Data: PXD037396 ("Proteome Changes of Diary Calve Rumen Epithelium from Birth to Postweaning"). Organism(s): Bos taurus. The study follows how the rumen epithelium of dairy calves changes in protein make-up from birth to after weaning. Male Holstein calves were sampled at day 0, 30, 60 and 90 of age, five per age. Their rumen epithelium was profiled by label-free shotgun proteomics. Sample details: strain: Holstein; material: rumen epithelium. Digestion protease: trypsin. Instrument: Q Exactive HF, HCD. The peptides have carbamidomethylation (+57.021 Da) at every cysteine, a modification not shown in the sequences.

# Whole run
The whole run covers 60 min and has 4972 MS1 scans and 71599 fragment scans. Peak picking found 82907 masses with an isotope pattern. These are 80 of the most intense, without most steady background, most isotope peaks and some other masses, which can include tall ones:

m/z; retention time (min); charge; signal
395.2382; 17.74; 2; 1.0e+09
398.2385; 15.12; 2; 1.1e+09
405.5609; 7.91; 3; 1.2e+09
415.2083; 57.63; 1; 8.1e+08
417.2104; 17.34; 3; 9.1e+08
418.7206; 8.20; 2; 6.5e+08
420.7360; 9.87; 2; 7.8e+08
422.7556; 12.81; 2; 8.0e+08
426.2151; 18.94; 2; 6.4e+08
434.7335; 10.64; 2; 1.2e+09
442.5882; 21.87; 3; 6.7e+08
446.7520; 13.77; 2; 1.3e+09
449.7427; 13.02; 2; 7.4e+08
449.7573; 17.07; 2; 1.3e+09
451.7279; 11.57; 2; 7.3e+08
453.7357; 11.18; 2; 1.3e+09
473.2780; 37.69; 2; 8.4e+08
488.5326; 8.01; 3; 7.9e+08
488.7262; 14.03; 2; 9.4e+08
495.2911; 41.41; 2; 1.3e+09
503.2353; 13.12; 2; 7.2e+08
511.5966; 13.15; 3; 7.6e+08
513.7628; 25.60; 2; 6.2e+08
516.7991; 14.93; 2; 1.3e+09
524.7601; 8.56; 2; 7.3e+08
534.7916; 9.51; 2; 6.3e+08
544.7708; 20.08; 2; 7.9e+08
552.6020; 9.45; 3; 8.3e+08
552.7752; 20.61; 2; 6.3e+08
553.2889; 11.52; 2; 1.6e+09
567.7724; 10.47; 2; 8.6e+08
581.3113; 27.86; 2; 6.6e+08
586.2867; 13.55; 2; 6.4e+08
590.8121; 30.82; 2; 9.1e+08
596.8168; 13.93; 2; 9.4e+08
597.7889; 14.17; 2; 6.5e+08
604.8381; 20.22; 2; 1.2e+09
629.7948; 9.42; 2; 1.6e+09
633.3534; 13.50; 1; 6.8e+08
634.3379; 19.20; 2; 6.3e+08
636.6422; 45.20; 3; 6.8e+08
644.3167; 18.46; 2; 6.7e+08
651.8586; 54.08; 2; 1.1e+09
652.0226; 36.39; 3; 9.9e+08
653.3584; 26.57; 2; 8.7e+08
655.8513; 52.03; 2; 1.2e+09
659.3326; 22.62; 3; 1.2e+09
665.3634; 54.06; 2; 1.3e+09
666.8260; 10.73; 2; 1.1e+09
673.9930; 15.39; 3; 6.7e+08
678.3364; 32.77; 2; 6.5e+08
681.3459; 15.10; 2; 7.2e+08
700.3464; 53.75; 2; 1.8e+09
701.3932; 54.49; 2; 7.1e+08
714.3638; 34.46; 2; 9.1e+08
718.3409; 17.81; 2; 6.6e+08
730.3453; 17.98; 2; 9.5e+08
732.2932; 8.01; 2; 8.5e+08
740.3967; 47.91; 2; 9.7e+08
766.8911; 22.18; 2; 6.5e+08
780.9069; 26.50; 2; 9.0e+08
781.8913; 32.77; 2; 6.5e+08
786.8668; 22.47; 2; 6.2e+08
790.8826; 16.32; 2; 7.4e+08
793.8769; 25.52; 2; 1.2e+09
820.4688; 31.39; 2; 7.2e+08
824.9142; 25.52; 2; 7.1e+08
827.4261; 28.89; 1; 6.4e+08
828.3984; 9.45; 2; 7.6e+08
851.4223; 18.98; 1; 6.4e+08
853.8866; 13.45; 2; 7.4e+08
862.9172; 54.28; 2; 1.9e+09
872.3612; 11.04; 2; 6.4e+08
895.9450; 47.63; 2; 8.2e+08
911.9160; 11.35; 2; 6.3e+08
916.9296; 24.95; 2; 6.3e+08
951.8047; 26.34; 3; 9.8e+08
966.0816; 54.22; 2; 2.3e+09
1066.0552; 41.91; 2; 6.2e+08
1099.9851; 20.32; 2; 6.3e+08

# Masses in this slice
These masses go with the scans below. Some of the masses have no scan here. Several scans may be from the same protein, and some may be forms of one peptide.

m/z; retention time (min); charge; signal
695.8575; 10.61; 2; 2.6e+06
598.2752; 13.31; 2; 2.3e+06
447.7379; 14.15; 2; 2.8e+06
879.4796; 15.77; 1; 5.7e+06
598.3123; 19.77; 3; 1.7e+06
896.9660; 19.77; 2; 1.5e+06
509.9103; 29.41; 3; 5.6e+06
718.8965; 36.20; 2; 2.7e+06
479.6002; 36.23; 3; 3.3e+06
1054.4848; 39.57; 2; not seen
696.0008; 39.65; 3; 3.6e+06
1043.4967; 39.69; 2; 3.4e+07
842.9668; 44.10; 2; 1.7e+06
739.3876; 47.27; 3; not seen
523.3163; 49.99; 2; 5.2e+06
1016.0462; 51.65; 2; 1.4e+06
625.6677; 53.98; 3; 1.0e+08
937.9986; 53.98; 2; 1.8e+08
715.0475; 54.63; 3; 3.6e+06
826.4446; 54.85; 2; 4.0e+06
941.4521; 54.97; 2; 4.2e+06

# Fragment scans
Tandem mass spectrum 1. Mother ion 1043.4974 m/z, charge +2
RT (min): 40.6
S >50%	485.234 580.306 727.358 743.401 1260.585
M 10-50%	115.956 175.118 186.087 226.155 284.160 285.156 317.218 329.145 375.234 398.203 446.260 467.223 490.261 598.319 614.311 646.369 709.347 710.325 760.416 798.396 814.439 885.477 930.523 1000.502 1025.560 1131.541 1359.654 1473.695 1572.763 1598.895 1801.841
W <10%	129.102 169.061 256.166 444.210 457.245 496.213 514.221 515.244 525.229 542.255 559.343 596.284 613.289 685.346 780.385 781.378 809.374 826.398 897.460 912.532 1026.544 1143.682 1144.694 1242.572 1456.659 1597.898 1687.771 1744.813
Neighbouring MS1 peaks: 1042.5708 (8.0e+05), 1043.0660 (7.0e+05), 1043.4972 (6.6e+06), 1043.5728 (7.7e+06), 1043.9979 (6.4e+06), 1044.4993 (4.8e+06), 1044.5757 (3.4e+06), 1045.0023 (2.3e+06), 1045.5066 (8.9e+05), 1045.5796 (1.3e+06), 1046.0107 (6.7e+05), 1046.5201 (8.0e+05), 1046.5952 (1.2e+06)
Match: GQVGGDVNVEMDAAPGVDLSR (prob. 99%)
Source protein: Keratin, type I cytoskeletal 14 (KRT14, F1MC11) (or a close relative)
Fragment assignments: 743.401 is y7; 1260.585 is y12; 1473.695 is y14; 1131.541 is y11; 186.087 is b2; 885.477 is y9; 1000.502 is y10; 814.439 is y8; 1359.654 is y13; 1801.841 is y18; 375.234 is y3; 329.145 is int DVN; 1572.763 is y15; 285.156 is b3; 175.118 is y1; 490.261 is y4; 1744.813 is y17; 514.221 is b6; 1242.572 is y12-H2O; 169.061 is b2-NH3; 496.213 is b6-H2O; 1456.659 is y14-NH3; 613.289 is b7; 809.374 is b9-NH3; 826.398 is b9

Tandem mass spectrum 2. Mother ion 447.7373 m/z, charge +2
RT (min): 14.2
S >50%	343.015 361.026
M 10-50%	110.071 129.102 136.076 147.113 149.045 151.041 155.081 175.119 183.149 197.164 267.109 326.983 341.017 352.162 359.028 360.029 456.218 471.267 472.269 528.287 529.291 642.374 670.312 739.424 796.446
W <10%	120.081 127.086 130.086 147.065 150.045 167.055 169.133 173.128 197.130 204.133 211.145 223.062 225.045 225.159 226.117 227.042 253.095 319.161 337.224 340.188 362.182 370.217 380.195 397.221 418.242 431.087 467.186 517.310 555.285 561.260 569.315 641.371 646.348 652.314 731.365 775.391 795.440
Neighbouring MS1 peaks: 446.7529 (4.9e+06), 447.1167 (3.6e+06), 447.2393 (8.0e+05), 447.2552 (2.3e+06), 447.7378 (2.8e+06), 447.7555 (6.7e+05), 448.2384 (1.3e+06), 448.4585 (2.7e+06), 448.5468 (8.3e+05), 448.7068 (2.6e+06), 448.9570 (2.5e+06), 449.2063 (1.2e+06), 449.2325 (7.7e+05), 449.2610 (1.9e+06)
Match: [+26.0157]-VVDVHDGK (prob. 70%)
Source protein: Keratin, type I cytoskeletal 14 (KRT14, F1MC11) (or a close relative), if the peptide is right
Fragment assignments: 197.164 is a2; 110.071 is immonium H; 670.312 is y6; 129.102 is y1-H2O; 147.113 is y1; 456.218 is y4; 204.133 is y2; 319.161 is y3; 340.188 is b3; 130.086 is y1-NH3; 555.285 is y5; 225.159 is b2

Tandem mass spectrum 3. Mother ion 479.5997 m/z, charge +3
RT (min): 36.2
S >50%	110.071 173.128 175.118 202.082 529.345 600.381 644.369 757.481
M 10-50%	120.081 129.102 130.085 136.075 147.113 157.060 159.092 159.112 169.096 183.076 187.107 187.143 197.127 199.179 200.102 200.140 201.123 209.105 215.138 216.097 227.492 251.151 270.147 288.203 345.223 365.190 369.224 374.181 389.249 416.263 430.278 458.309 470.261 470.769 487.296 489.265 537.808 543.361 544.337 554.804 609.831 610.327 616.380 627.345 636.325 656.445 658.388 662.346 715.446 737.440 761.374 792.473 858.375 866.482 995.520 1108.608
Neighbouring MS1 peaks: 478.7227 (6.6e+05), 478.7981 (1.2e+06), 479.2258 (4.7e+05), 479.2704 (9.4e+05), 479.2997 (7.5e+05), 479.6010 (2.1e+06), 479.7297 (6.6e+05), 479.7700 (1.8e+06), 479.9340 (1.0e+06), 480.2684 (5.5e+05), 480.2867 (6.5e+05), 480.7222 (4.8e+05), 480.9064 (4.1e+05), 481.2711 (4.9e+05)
Match: LSQLEEHLAQLR (prob. 99%)
Source protein: Nuclear mitotic apparatus protein 1 (NUMA1, A0ABI0P0E9)
Fragment assignments: 110.071 is immonium H; 175.118 is y1; 173.128 is a2; 600.381 is y5; 487.296 is y4; 737.440 is y6; 995.520 is y8; 201.123 is b2; 866.482 is y7; 610.327 is y10-NH3(2+); 662.346 is y11(2+); 416.263 is y3; 288.203 is y2; 369.224 is y6(2+); 554.804 is y9(2+); 1108.608 is y9; 609.831 is y10-H2O(2+); 489.265 is y8-H2O(2+)

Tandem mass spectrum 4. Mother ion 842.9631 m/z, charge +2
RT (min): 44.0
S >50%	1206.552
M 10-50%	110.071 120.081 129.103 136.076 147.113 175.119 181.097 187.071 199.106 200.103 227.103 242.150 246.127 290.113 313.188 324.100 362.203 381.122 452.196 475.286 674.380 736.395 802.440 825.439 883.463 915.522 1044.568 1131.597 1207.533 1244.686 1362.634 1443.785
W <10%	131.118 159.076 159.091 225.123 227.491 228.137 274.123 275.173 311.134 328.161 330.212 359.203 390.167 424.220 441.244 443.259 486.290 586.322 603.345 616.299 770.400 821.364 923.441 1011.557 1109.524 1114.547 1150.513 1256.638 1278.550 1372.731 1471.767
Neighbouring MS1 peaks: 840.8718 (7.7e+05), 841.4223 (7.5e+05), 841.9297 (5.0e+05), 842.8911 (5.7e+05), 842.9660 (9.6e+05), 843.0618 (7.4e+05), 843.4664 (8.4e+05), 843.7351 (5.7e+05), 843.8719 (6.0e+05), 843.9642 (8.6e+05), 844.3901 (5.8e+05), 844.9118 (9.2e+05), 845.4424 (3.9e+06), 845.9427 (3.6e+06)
Match: LQAQLSELQAQLSQK (prob. 99%)
Source protein: Nuclear mitotic apparatus protein 1 (NUMA1, A0ABI0P0E9)
Fragment assignments: 242.150 is b2; 1131.597 is y10; 1244.686 is y11; 1443.785 is y13; 674.380 is y6; 313.188 is b3; 915.522 is y8; 1044.568 is y9; 362.203 is y3; 802.440 is y7; 129.103 is y1-H2O; 475.286 is y4; 147.113 is y1; 225.123 is b2-NH3; 441.244 is b4; 603.345 is y5; 1011.557 is b9; 1372.731 is y12; 328.161 is int QAQ; 275.173 is y2; 770.400 is b7; 424.220 is b4-NH3; 586.322 is y5-NH3
Probably mixed in: YCGVPGEYWLGNDR [z=2] - 175.119 is y1; 324.100 is b2; 381.122 is b3; 923.441 is y7; 1206.552 is y10; 1362.634 is y12

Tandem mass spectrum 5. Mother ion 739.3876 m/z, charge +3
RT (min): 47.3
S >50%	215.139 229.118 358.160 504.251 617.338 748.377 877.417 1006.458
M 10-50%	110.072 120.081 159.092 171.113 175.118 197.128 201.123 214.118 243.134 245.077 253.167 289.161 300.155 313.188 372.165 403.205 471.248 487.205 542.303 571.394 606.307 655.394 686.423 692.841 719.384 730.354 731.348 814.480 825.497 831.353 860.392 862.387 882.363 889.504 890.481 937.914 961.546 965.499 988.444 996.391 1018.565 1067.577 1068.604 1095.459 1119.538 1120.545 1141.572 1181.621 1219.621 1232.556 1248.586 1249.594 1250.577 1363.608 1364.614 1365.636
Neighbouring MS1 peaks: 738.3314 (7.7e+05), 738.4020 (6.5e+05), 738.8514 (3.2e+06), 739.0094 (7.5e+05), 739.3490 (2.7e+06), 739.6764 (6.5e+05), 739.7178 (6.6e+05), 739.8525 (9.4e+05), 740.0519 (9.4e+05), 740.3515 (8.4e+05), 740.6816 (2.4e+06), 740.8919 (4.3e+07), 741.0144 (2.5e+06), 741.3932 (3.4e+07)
Match: LRPGTQCTVAGWGLIGLNM[+15.9949]R (prob. 90%)
Source protein: Peptidase S1 domain-containing protein (LOC505658, A0AAA9TPH0)
Fragment assignments: 606.307 is y5; 175.118 is y1; 159.092 is immonium W; 542.303 is y5-CH4SO; 1141.572 is b11; 719.384 is y6; 825.497 is y8-CH4SO; 692.841 is b13(2+); 253.167 is b2-NH3

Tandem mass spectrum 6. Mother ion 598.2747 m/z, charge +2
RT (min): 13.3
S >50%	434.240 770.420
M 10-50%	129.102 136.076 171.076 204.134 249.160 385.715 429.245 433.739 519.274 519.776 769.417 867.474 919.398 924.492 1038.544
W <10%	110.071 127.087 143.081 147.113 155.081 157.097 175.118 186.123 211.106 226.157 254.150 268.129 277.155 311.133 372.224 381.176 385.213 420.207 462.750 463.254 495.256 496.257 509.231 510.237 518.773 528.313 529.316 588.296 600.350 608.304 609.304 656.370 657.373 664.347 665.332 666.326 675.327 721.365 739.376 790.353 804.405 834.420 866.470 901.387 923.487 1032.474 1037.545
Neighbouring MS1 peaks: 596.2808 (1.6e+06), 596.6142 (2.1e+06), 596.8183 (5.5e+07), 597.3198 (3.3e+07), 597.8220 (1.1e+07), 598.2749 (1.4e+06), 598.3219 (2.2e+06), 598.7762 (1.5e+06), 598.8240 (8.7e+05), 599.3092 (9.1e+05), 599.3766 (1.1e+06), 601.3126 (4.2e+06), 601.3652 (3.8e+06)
Match: YLEDSPASGEK (prob. 85%)
Source protein: Lanosterol 14-alpha demethylase (CYP51A1, Q4PJW3)
Fragment assignments: 129.102 is y1-H2O; 249.160 is a2; 136.076 is immonium Y; 919.398 is y9; 147.113 is y1; 588.296 is y6; 675.327 is y7; 790.353 is y8; 1032.474 is y10; 277.155 is b2; 901.387 is y9-H2O; 420.207 is y4

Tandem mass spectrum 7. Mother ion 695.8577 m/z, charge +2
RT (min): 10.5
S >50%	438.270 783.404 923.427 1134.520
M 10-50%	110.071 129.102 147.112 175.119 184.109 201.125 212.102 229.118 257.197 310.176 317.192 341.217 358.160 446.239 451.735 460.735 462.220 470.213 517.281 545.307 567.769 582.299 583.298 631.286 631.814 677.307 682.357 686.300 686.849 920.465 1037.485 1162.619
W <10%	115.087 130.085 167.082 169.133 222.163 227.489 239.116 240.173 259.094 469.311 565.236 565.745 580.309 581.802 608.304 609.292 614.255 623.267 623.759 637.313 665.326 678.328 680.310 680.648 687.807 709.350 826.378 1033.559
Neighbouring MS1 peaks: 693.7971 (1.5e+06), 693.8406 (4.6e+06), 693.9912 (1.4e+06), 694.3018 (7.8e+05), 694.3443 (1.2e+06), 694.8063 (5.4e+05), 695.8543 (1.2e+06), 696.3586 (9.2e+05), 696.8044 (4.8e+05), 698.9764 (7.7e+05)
Match: VEELHTHVEAAR (prob. 99%)
Source protein: Nuclear mitotic apparatus protein 1 (NUMA1, A0ABI0P0E9)
Fragment assignments: 783.404 is y7; 920.465 is y8; 686.849 is prec-H2O(2+); 682.357 is y6; 175.119 is y1; 110.071 is immonium H; 229.118 is b2; 358.160 is b3; 460.735 is y8(2+); 451.735 is y8-H2O(2+); 1162.619 is y10; 201.125 is a2; 545.307 is y5; 446.239 is y4; 517.281 is y9(2+); 582.299 is y10(2+) iso1; 317.192 is y3; 665.326 is y6-NH3; 637.313 is y11-H2O(2+); 608.304 is b5; 580.309 is a5; 581.802 is y10(2+); 709.350 is b6; 1033.559 is y9

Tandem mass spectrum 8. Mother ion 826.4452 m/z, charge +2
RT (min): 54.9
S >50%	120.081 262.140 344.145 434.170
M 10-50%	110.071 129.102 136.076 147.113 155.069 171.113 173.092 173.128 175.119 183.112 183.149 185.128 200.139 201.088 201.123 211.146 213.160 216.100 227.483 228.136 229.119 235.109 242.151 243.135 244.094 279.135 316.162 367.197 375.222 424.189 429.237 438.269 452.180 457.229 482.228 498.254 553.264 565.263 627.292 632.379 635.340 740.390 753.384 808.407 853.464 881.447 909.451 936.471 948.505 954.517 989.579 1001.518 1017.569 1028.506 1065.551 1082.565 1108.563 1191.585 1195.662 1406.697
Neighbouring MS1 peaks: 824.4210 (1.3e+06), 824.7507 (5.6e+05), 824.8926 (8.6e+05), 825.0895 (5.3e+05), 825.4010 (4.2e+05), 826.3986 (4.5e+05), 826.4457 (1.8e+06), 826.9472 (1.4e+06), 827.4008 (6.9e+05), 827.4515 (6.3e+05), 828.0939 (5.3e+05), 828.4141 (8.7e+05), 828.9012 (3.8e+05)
Match: IDDILQTLLESTYK (prob. 99%)
Source protein: Lanosterol 14-alpha demethylase (CYP51A1, Q4PJW3)
Fragment assignments: 344.145 is b3; 201.123 is a2; 136.076 is immonium Y; 1195.662 is y10; 1082.565 is y9; 147.113 is y1; 229.119 is b2; 954.517 is y8; 498.254 is y4; 457.229 is b4; 627.292 is y5; 853.464 is y7; 429.237 is a4; 1065.551 is y9-NH3; 740.390 is y6; 129.102 is y1-H2O

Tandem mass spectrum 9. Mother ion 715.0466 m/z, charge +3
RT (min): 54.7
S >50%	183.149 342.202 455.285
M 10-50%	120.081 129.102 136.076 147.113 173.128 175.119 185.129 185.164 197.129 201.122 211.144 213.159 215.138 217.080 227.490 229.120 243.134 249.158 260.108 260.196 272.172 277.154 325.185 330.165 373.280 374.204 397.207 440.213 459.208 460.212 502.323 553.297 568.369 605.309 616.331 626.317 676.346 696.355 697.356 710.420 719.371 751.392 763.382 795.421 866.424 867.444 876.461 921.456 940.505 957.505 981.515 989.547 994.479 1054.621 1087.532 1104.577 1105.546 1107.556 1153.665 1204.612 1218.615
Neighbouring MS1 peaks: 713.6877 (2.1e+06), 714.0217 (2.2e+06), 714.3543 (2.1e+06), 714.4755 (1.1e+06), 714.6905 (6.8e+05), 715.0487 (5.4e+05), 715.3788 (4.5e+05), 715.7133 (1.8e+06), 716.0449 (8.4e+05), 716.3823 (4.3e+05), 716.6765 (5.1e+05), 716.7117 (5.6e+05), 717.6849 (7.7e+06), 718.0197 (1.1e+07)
Match: LADPVEAVLQLQDCGVFIR (prob. 90%)
Source protein: Nuclear mitotic apparatus protein 1 (NUMA1, A0ABI0P0E9)
Fragment assignments: 120.081 is immonium F; 866.424 is y7; 994.479 is y8; 175.119 is y1; 1107.556 is y9; 751.392 is y6; 795.421 is b8; 185.129 is b2; 696.355 is b7; 397.207 is b4

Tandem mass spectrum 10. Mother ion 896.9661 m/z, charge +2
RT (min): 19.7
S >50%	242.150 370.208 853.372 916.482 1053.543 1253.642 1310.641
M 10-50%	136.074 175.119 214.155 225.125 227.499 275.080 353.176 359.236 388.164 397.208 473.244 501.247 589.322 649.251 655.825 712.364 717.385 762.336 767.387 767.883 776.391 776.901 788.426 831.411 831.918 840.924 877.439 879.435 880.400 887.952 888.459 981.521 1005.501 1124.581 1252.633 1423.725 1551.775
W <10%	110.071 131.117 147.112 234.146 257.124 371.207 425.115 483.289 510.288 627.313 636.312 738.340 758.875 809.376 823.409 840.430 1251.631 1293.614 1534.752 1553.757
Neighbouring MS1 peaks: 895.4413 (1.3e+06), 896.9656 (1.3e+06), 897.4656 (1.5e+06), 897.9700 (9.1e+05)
Match: LQQLGEAHQAQTEALR (prob. 99%)
Source protein: Nuclear mitotic apparatus protein 1 (NUMA1, A0ABI0P0E9)
Fragment assignments: 1310.641 is y12; 242.150 is b2; 1053.543 is y9; 1253.642 is y11; 370.208 is b3; 916.482 is y8; 788.426 is y7; 1124.581 is y10; 1423.725 is y13; 767.883 is y14-NH3(2+); 175.119 is y1; 888.459 is prec-NH3(2+); 831.918 is y15-NH3(2+); 1551.775 is y14; 712.364 is y13(2+); 767.387 is y14-H2O(2+); 717.385 is y6; 359.236 is y3; 776.391 is y14(2+); 655.825 is y12(2+); 589.322 is y5; 877.439 is b8; 1005.501 is b9; 887.952 is prec-H2O(2+); 225.125 is b2-NH3; 353.176 is b3-NH3; 831.411 is y15-H2O(2+); 214.155 is a2; 483.289 is b4; 1293.614 is y12-NH3; 1534.752 is y14-NH3; 840.430 is y15(2+); 627.313 is y11(2+); 110.071 is immonium H; 257.124 is int QQ

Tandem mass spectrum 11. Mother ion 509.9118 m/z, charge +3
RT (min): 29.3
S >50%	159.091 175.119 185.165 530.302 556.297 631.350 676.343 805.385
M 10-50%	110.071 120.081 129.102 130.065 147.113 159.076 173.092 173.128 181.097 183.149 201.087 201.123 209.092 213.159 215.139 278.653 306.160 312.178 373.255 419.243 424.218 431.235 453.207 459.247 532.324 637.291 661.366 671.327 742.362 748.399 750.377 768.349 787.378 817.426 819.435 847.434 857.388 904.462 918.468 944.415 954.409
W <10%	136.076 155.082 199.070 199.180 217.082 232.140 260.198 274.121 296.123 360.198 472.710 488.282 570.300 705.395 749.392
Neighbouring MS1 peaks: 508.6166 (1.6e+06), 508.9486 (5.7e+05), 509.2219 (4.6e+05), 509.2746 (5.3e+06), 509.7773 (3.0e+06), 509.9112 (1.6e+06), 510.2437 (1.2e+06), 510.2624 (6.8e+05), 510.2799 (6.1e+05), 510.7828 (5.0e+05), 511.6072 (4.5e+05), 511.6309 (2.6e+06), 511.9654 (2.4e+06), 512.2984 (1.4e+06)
Match: QPSASLSDADPFHR (prob. 99%)
Source protein: EMD protein (EMD, Q3SX08)
Fragment assignments: 556.297 is y4; 175.119 is y1; 278.653 is y4(2+); 944.415 is y8; 768.349 is b8-H2O; 120.081 is immonium F; 209.092 is b2-NH3; 459.247 is y3; 110.071 is immonium H; 312.178 is y2; 857.388 is b9; 671.327 is b7; 453.207 is b5-H2O; 742.362 is y6; 954.409 is b10-H2O; 296.123 is b3-NH3; 472.710 is y8(2+)

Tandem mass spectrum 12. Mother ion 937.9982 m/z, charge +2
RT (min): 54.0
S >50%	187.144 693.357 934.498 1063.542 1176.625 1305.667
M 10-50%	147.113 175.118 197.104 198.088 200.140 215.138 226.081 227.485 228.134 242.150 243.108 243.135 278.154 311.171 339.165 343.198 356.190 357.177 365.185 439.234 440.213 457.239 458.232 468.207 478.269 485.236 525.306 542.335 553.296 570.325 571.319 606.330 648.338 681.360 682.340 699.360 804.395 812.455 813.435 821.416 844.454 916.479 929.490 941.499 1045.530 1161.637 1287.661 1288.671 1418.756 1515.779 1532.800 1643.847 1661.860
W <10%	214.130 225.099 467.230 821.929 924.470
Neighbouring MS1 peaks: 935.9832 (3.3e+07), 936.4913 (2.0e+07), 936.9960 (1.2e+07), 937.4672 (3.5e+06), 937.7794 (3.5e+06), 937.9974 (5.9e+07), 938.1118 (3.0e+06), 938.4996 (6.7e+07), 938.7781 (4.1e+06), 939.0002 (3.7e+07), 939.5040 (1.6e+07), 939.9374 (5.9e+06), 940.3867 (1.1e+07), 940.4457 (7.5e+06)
Match: TLQNLEIELQSQLSMK (prob. 99%)
Source protein: Keratin, type I cytoskeletal 14 (KRT14, F1MC11) (or a close relative)
Fragment assignments: 187.144 is a2; 1063.542 is y9; 1305.667 is y11; 1176.625 is y10; 693.357 is y6; 934.498 is y8; 821.416 is y7; 243.108 is int QN; 365.185 is y3; 215.138 is b2; 1532.800 is y13; 570.325 is b5; 457.239 is b4; 1418.756 is y12; 478.269 is y4; 440.213 is b4-NH3; 242.150 is int LQ; 343.198 is b3; 553.296 is b5-NH3; 682.340 is b6-NH3; 356.190 is int LQN; 699.360 is b6; 147.113 is y1; 339.165 is int NLE-H2O; 228.134 is int NL; 278.154 is y2; 606.330 is y5; 1288.671 is y11-H2O iso1; 804.395 is y7-NH3; 1287.661 is y11-H2O; 916.479 is y8-H2O; 681.360 is b6-H2O; 357.177 is int NLE; 485.236 is int QNLE; 929.490 is prec-NH3(2+); 1515.779 is y13-NH3; 941.499 is b8; 812.455 is b7; 1045.530 is y9-H2O; 439.234 is b4-H2O; 200.140 is int NL-CO; 1643.847 is y14-NH3; 243.135 is int LE; 924.470 is b8-NH3; 821.929 is y14-H2O(2+)

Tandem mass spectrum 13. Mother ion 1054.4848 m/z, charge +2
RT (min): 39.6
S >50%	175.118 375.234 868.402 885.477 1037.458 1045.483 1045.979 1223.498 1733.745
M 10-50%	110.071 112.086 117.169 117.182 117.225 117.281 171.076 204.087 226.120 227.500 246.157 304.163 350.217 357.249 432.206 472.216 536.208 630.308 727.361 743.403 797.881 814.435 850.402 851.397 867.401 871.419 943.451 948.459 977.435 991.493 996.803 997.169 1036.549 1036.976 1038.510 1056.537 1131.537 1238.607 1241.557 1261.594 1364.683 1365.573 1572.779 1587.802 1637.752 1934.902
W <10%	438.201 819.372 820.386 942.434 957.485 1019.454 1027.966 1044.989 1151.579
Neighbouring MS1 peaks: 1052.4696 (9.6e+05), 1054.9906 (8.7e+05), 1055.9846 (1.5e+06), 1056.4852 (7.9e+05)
Match: GQVGGDVNVEMDAAPGVDLSR plus a sodium ion in place of a proton (+21.982 Da), site not determined (prob. 40%)
Source protein: Keratin, type I cytoskeletal 14 (KRT14, F1MC11) (or a close relative), if the peptide is right
Fragment assignments: 885.477 is y9; 1045.979 is prec-NH3(2+); 1223.498 is b12; 175.118 is y1; 375.234 is y3; 1045.483 is prec-H2O(2+); 1733.745 is b18; 536.208 is b6; 1365.573 is b14; 1572.779 is y15; 743.403 is y7; 977.435 is b10; 1131.537 is y11; 226.120 is int APG; 814.435 is y8; 112.086 is immonium R-NH3

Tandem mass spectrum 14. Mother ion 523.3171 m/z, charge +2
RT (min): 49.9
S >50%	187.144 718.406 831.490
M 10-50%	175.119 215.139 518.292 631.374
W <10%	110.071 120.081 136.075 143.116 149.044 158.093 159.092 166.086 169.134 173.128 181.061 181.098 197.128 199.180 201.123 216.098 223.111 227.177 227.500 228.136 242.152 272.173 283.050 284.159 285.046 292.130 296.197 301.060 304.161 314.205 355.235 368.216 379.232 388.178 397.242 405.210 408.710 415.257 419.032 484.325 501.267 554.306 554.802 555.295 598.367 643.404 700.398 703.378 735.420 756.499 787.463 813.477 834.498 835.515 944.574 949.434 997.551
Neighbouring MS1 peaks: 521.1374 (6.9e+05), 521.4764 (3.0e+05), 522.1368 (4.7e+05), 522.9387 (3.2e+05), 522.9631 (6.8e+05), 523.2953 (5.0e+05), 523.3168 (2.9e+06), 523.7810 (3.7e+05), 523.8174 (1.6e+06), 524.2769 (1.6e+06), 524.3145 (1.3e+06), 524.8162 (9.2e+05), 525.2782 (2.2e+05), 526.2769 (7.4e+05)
Match: TLISILTER (prob. 99%)
Source protein: Annexin A3 (ANXA3, Q3SWX7)
Fragment assignments: 187.144 is a2; 718.406 is y6; 831.490 is y7; 215.139 is b2; 518.292 is y4; 175.119 is y1; 631.374 is y5; 405.210 is y3; 201.123 is int IS; 199.180 is int LI-CO; 173.128 is int IS-CO; 397.242 is b4-H2O; 388.178 is y3-NH3; 501.267 is y4-NH3; 415.257 is b4; 813.477 is y7-H2O; 314.205 is int LIS; 197.128 is b2-H2O; 944.574 is y8; 700.398 is y6-H2O; 296.197 is int LIS-H2O; 227.177 is int LI; 304.161 is y2; 158.093 is y1-NH3
Probably mixed in: SQLLQYVHNLVPR [z=3] - 216.098 is b2; 272.173 is y2; 484.325 is y4; 598.367 is y5; 735.420 is y6; 834.498 is y7; 997.551 is y8

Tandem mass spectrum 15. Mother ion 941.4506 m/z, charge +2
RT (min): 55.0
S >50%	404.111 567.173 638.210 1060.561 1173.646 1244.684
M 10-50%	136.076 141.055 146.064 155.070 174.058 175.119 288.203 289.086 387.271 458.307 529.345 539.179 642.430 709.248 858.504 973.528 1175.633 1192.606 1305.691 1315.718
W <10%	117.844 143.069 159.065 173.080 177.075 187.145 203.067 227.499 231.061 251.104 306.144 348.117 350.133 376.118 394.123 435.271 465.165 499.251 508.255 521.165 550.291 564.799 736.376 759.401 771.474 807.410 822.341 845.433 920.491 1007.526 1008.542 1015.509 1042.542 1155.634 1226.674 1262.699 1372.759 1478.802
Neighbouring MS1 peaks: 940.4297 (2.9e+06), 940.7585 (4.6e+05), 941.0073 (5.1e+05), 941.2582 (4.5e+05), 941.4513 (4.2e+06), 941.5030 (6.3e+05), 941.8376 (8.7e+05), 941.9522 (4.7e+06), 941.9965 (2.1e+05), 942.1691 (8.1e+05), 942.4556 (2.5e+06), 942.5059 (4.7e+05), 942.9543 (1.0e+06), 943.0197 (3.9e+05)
Match: [+42.0106]-MDDYAALSDSELAAVLR (prob. 99%)
Source protein: EMD protein (EMD, Q3SX08)
Fragment assignments: 1060.561 is y10; 638.210 is b5; 567.173 is b4; 404.111 is b3; 1173.646 is y11; 1244.684 is y12; 174.058 is b1; 1315.718 is y13; 973.528 is y9; 858.504 is y8; 539.179 is a4; 136.076 is immonium Y; 175.119 is y1; 709.248 is b6; 288.203 is y2; 458.307 is y4; 529.345 is y5; 146.064 is a1; 387.271 is y3; 642.430 is y6; 289.086 is b2; 231.061 is int DD; 394.123 is int DDY; 203.067 is int SD; 771.474 is y7; 1226.674 is y12-H2O; 1042.542 is y10-H2O; 376.118 is a3; 350.133 is int DYA; 1155.634 is y11-H2O; 465.165 is int DDYA; 822.341 is b7; 306.144 is int YAA

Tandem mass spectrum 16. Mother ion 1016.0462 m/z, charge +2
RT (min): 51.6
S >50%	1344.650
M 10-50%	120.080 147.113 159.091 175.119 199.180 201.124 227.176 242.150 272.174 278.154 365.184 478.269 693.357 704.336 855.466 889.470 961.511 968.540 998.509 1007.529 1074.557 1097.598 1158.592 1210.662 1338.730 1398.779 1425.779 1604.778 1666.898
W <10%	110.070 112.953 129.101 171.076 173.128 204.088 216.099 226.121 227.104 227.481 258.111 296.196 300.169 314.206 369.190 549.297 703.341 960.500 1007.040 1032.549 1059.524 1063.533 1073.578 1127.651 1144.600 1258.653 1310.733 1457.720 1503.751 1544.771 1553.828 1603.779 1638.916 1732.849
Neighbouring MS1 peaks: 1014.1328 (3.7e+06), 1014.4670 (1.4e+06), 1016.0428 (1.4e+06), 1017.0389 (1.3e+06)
Against scan 12, this peptide measures about 156.10 Da heavier. The peaks in common include scan 12's y1, y2, y3, y4, y6 and y9. Moved by the same mass: that scan's b6 to 855.466 (b7 here), b7 to 968.540 (b8 here), b8 to 1097.598 (b9 here).
Match: RTLQNLEIELQSQLSMK (prob. 99%)
Source protein: Keratin, type I cytoskeletal 14 (KRT14, F1MC11) (or a close relative)
Fragment assignments: 1097.598 is b9; 1007.529 is prec-NH3(2+); 365.184 is y3; 147.113 is y1; 855.466 is b7; 1338.730 is b11; 1210.662 is b10; 968.540 is b8; 693.357 is y6; 478.269 is y4; 1425.779 is b12; 1666.898 is b14; 278.154 is y2; 1638.916 is a14; 1007.040 is prec-H2O(2+); 1553.828 is b13; 129.101 is y1-H2O; 1310.733 is a11; 549.297 is b9(2+); 1063.533 is y9

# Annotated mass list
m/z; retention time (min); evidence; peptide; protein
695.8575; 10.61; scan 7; VEELHTHVEAAR; NUMA1
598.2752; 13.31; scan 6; YLEDSPASGEK; CYP51A1
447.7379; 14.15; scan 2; [+26.0157]-VVDVHDGK (uncertain); KRT14 (or a close relative), if the peptide is right
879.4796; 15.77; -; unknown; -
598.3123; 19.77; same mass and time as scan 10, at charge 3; LQQLGEAHQAQTEALR; NUMA1
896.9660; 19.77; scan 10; LQQLGEAHQAQTEALR; NUMA1
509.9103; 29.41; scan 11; QPSASLSDADPFHR; EMD
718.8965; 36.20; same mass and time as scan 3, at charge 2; LSQLEEHLAQLR; NUMA1
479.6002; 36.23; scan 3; LSQLEEHLAQLR; NUMA1
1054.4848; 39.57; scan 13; GQVGGDVNVEMDAAPGVDLSR with a sodium ion in place of a proton (+21.982 Da); the site is not settled (only a guess); KRT14 (or a close relative), if the peptide is right
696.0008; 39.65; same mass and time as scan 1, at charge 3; GQVGGDVNVEMDAAPGVDLSR; KRT14 (or a close relative)
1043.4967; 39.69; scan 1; GQVGGDVNVEMDAAPGVDLSR; KRT14 (or a close relative)
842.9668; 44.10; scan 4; LQAQLSELQAQLSQK; NUMA1
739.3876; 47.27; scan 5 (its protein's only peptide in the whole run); LRPGTQCTVAGWGLIGLNM[+15.9949]R; Peptidase S1 domain-containing protein (A0AAA9TPH0) (rests on one peptide)
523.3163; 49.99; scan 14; TLISILTER; ANXA3
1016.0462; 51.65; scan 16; RTLQNLEIELQSQLSMK; KRT14 (or a close relative)
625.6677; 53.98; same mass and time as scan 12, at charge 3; TLQNLEIELQSQLSMK; KRT14 (or a close relative)
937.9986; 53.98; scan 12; TLQNLEIELQSQLSMK; KRT14 (or a close relative)
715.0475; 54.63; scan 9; LADPVEAVLQLQDCGVFIR; NUMA1
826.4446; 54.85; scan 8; IDDILQTLLESTYK; CYP51A1
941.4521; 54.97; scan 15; [+42.0106]-MDDYAALSDSELAAVLR; EMD

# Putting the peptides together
- Scans 1, 12 and 16: 3 peptides of Keratin, type I cytoskeletal 14 (KRT14, F1MC11). These scans cover residues 306-326 and 380-396 of its 515 residues. Scans 2 and 13 may belong here too.
- Scans 3, 4, 7, 9 and 10: 5 peptides of Nuclear mitotic apparatus protein 1 (NUMA1, A0ABI0P0E9). These scans cover residues 20-38, 386-397, 651-662, 770-785 and 1587-1601 of its 2114 residues.
- Scans 6 and 8: 2 peptides of Lanosterol 14-alpha demethylase (CYP51A1, Q4PJW3). These scans cover residues 277-290 and 425-435 of its 502 residues.
- Scans 11 and 15: 2 peptides of EMD protein (EMD, Q3SX08). These scans cover residues 1-17 and 120-133 of its 261 residues.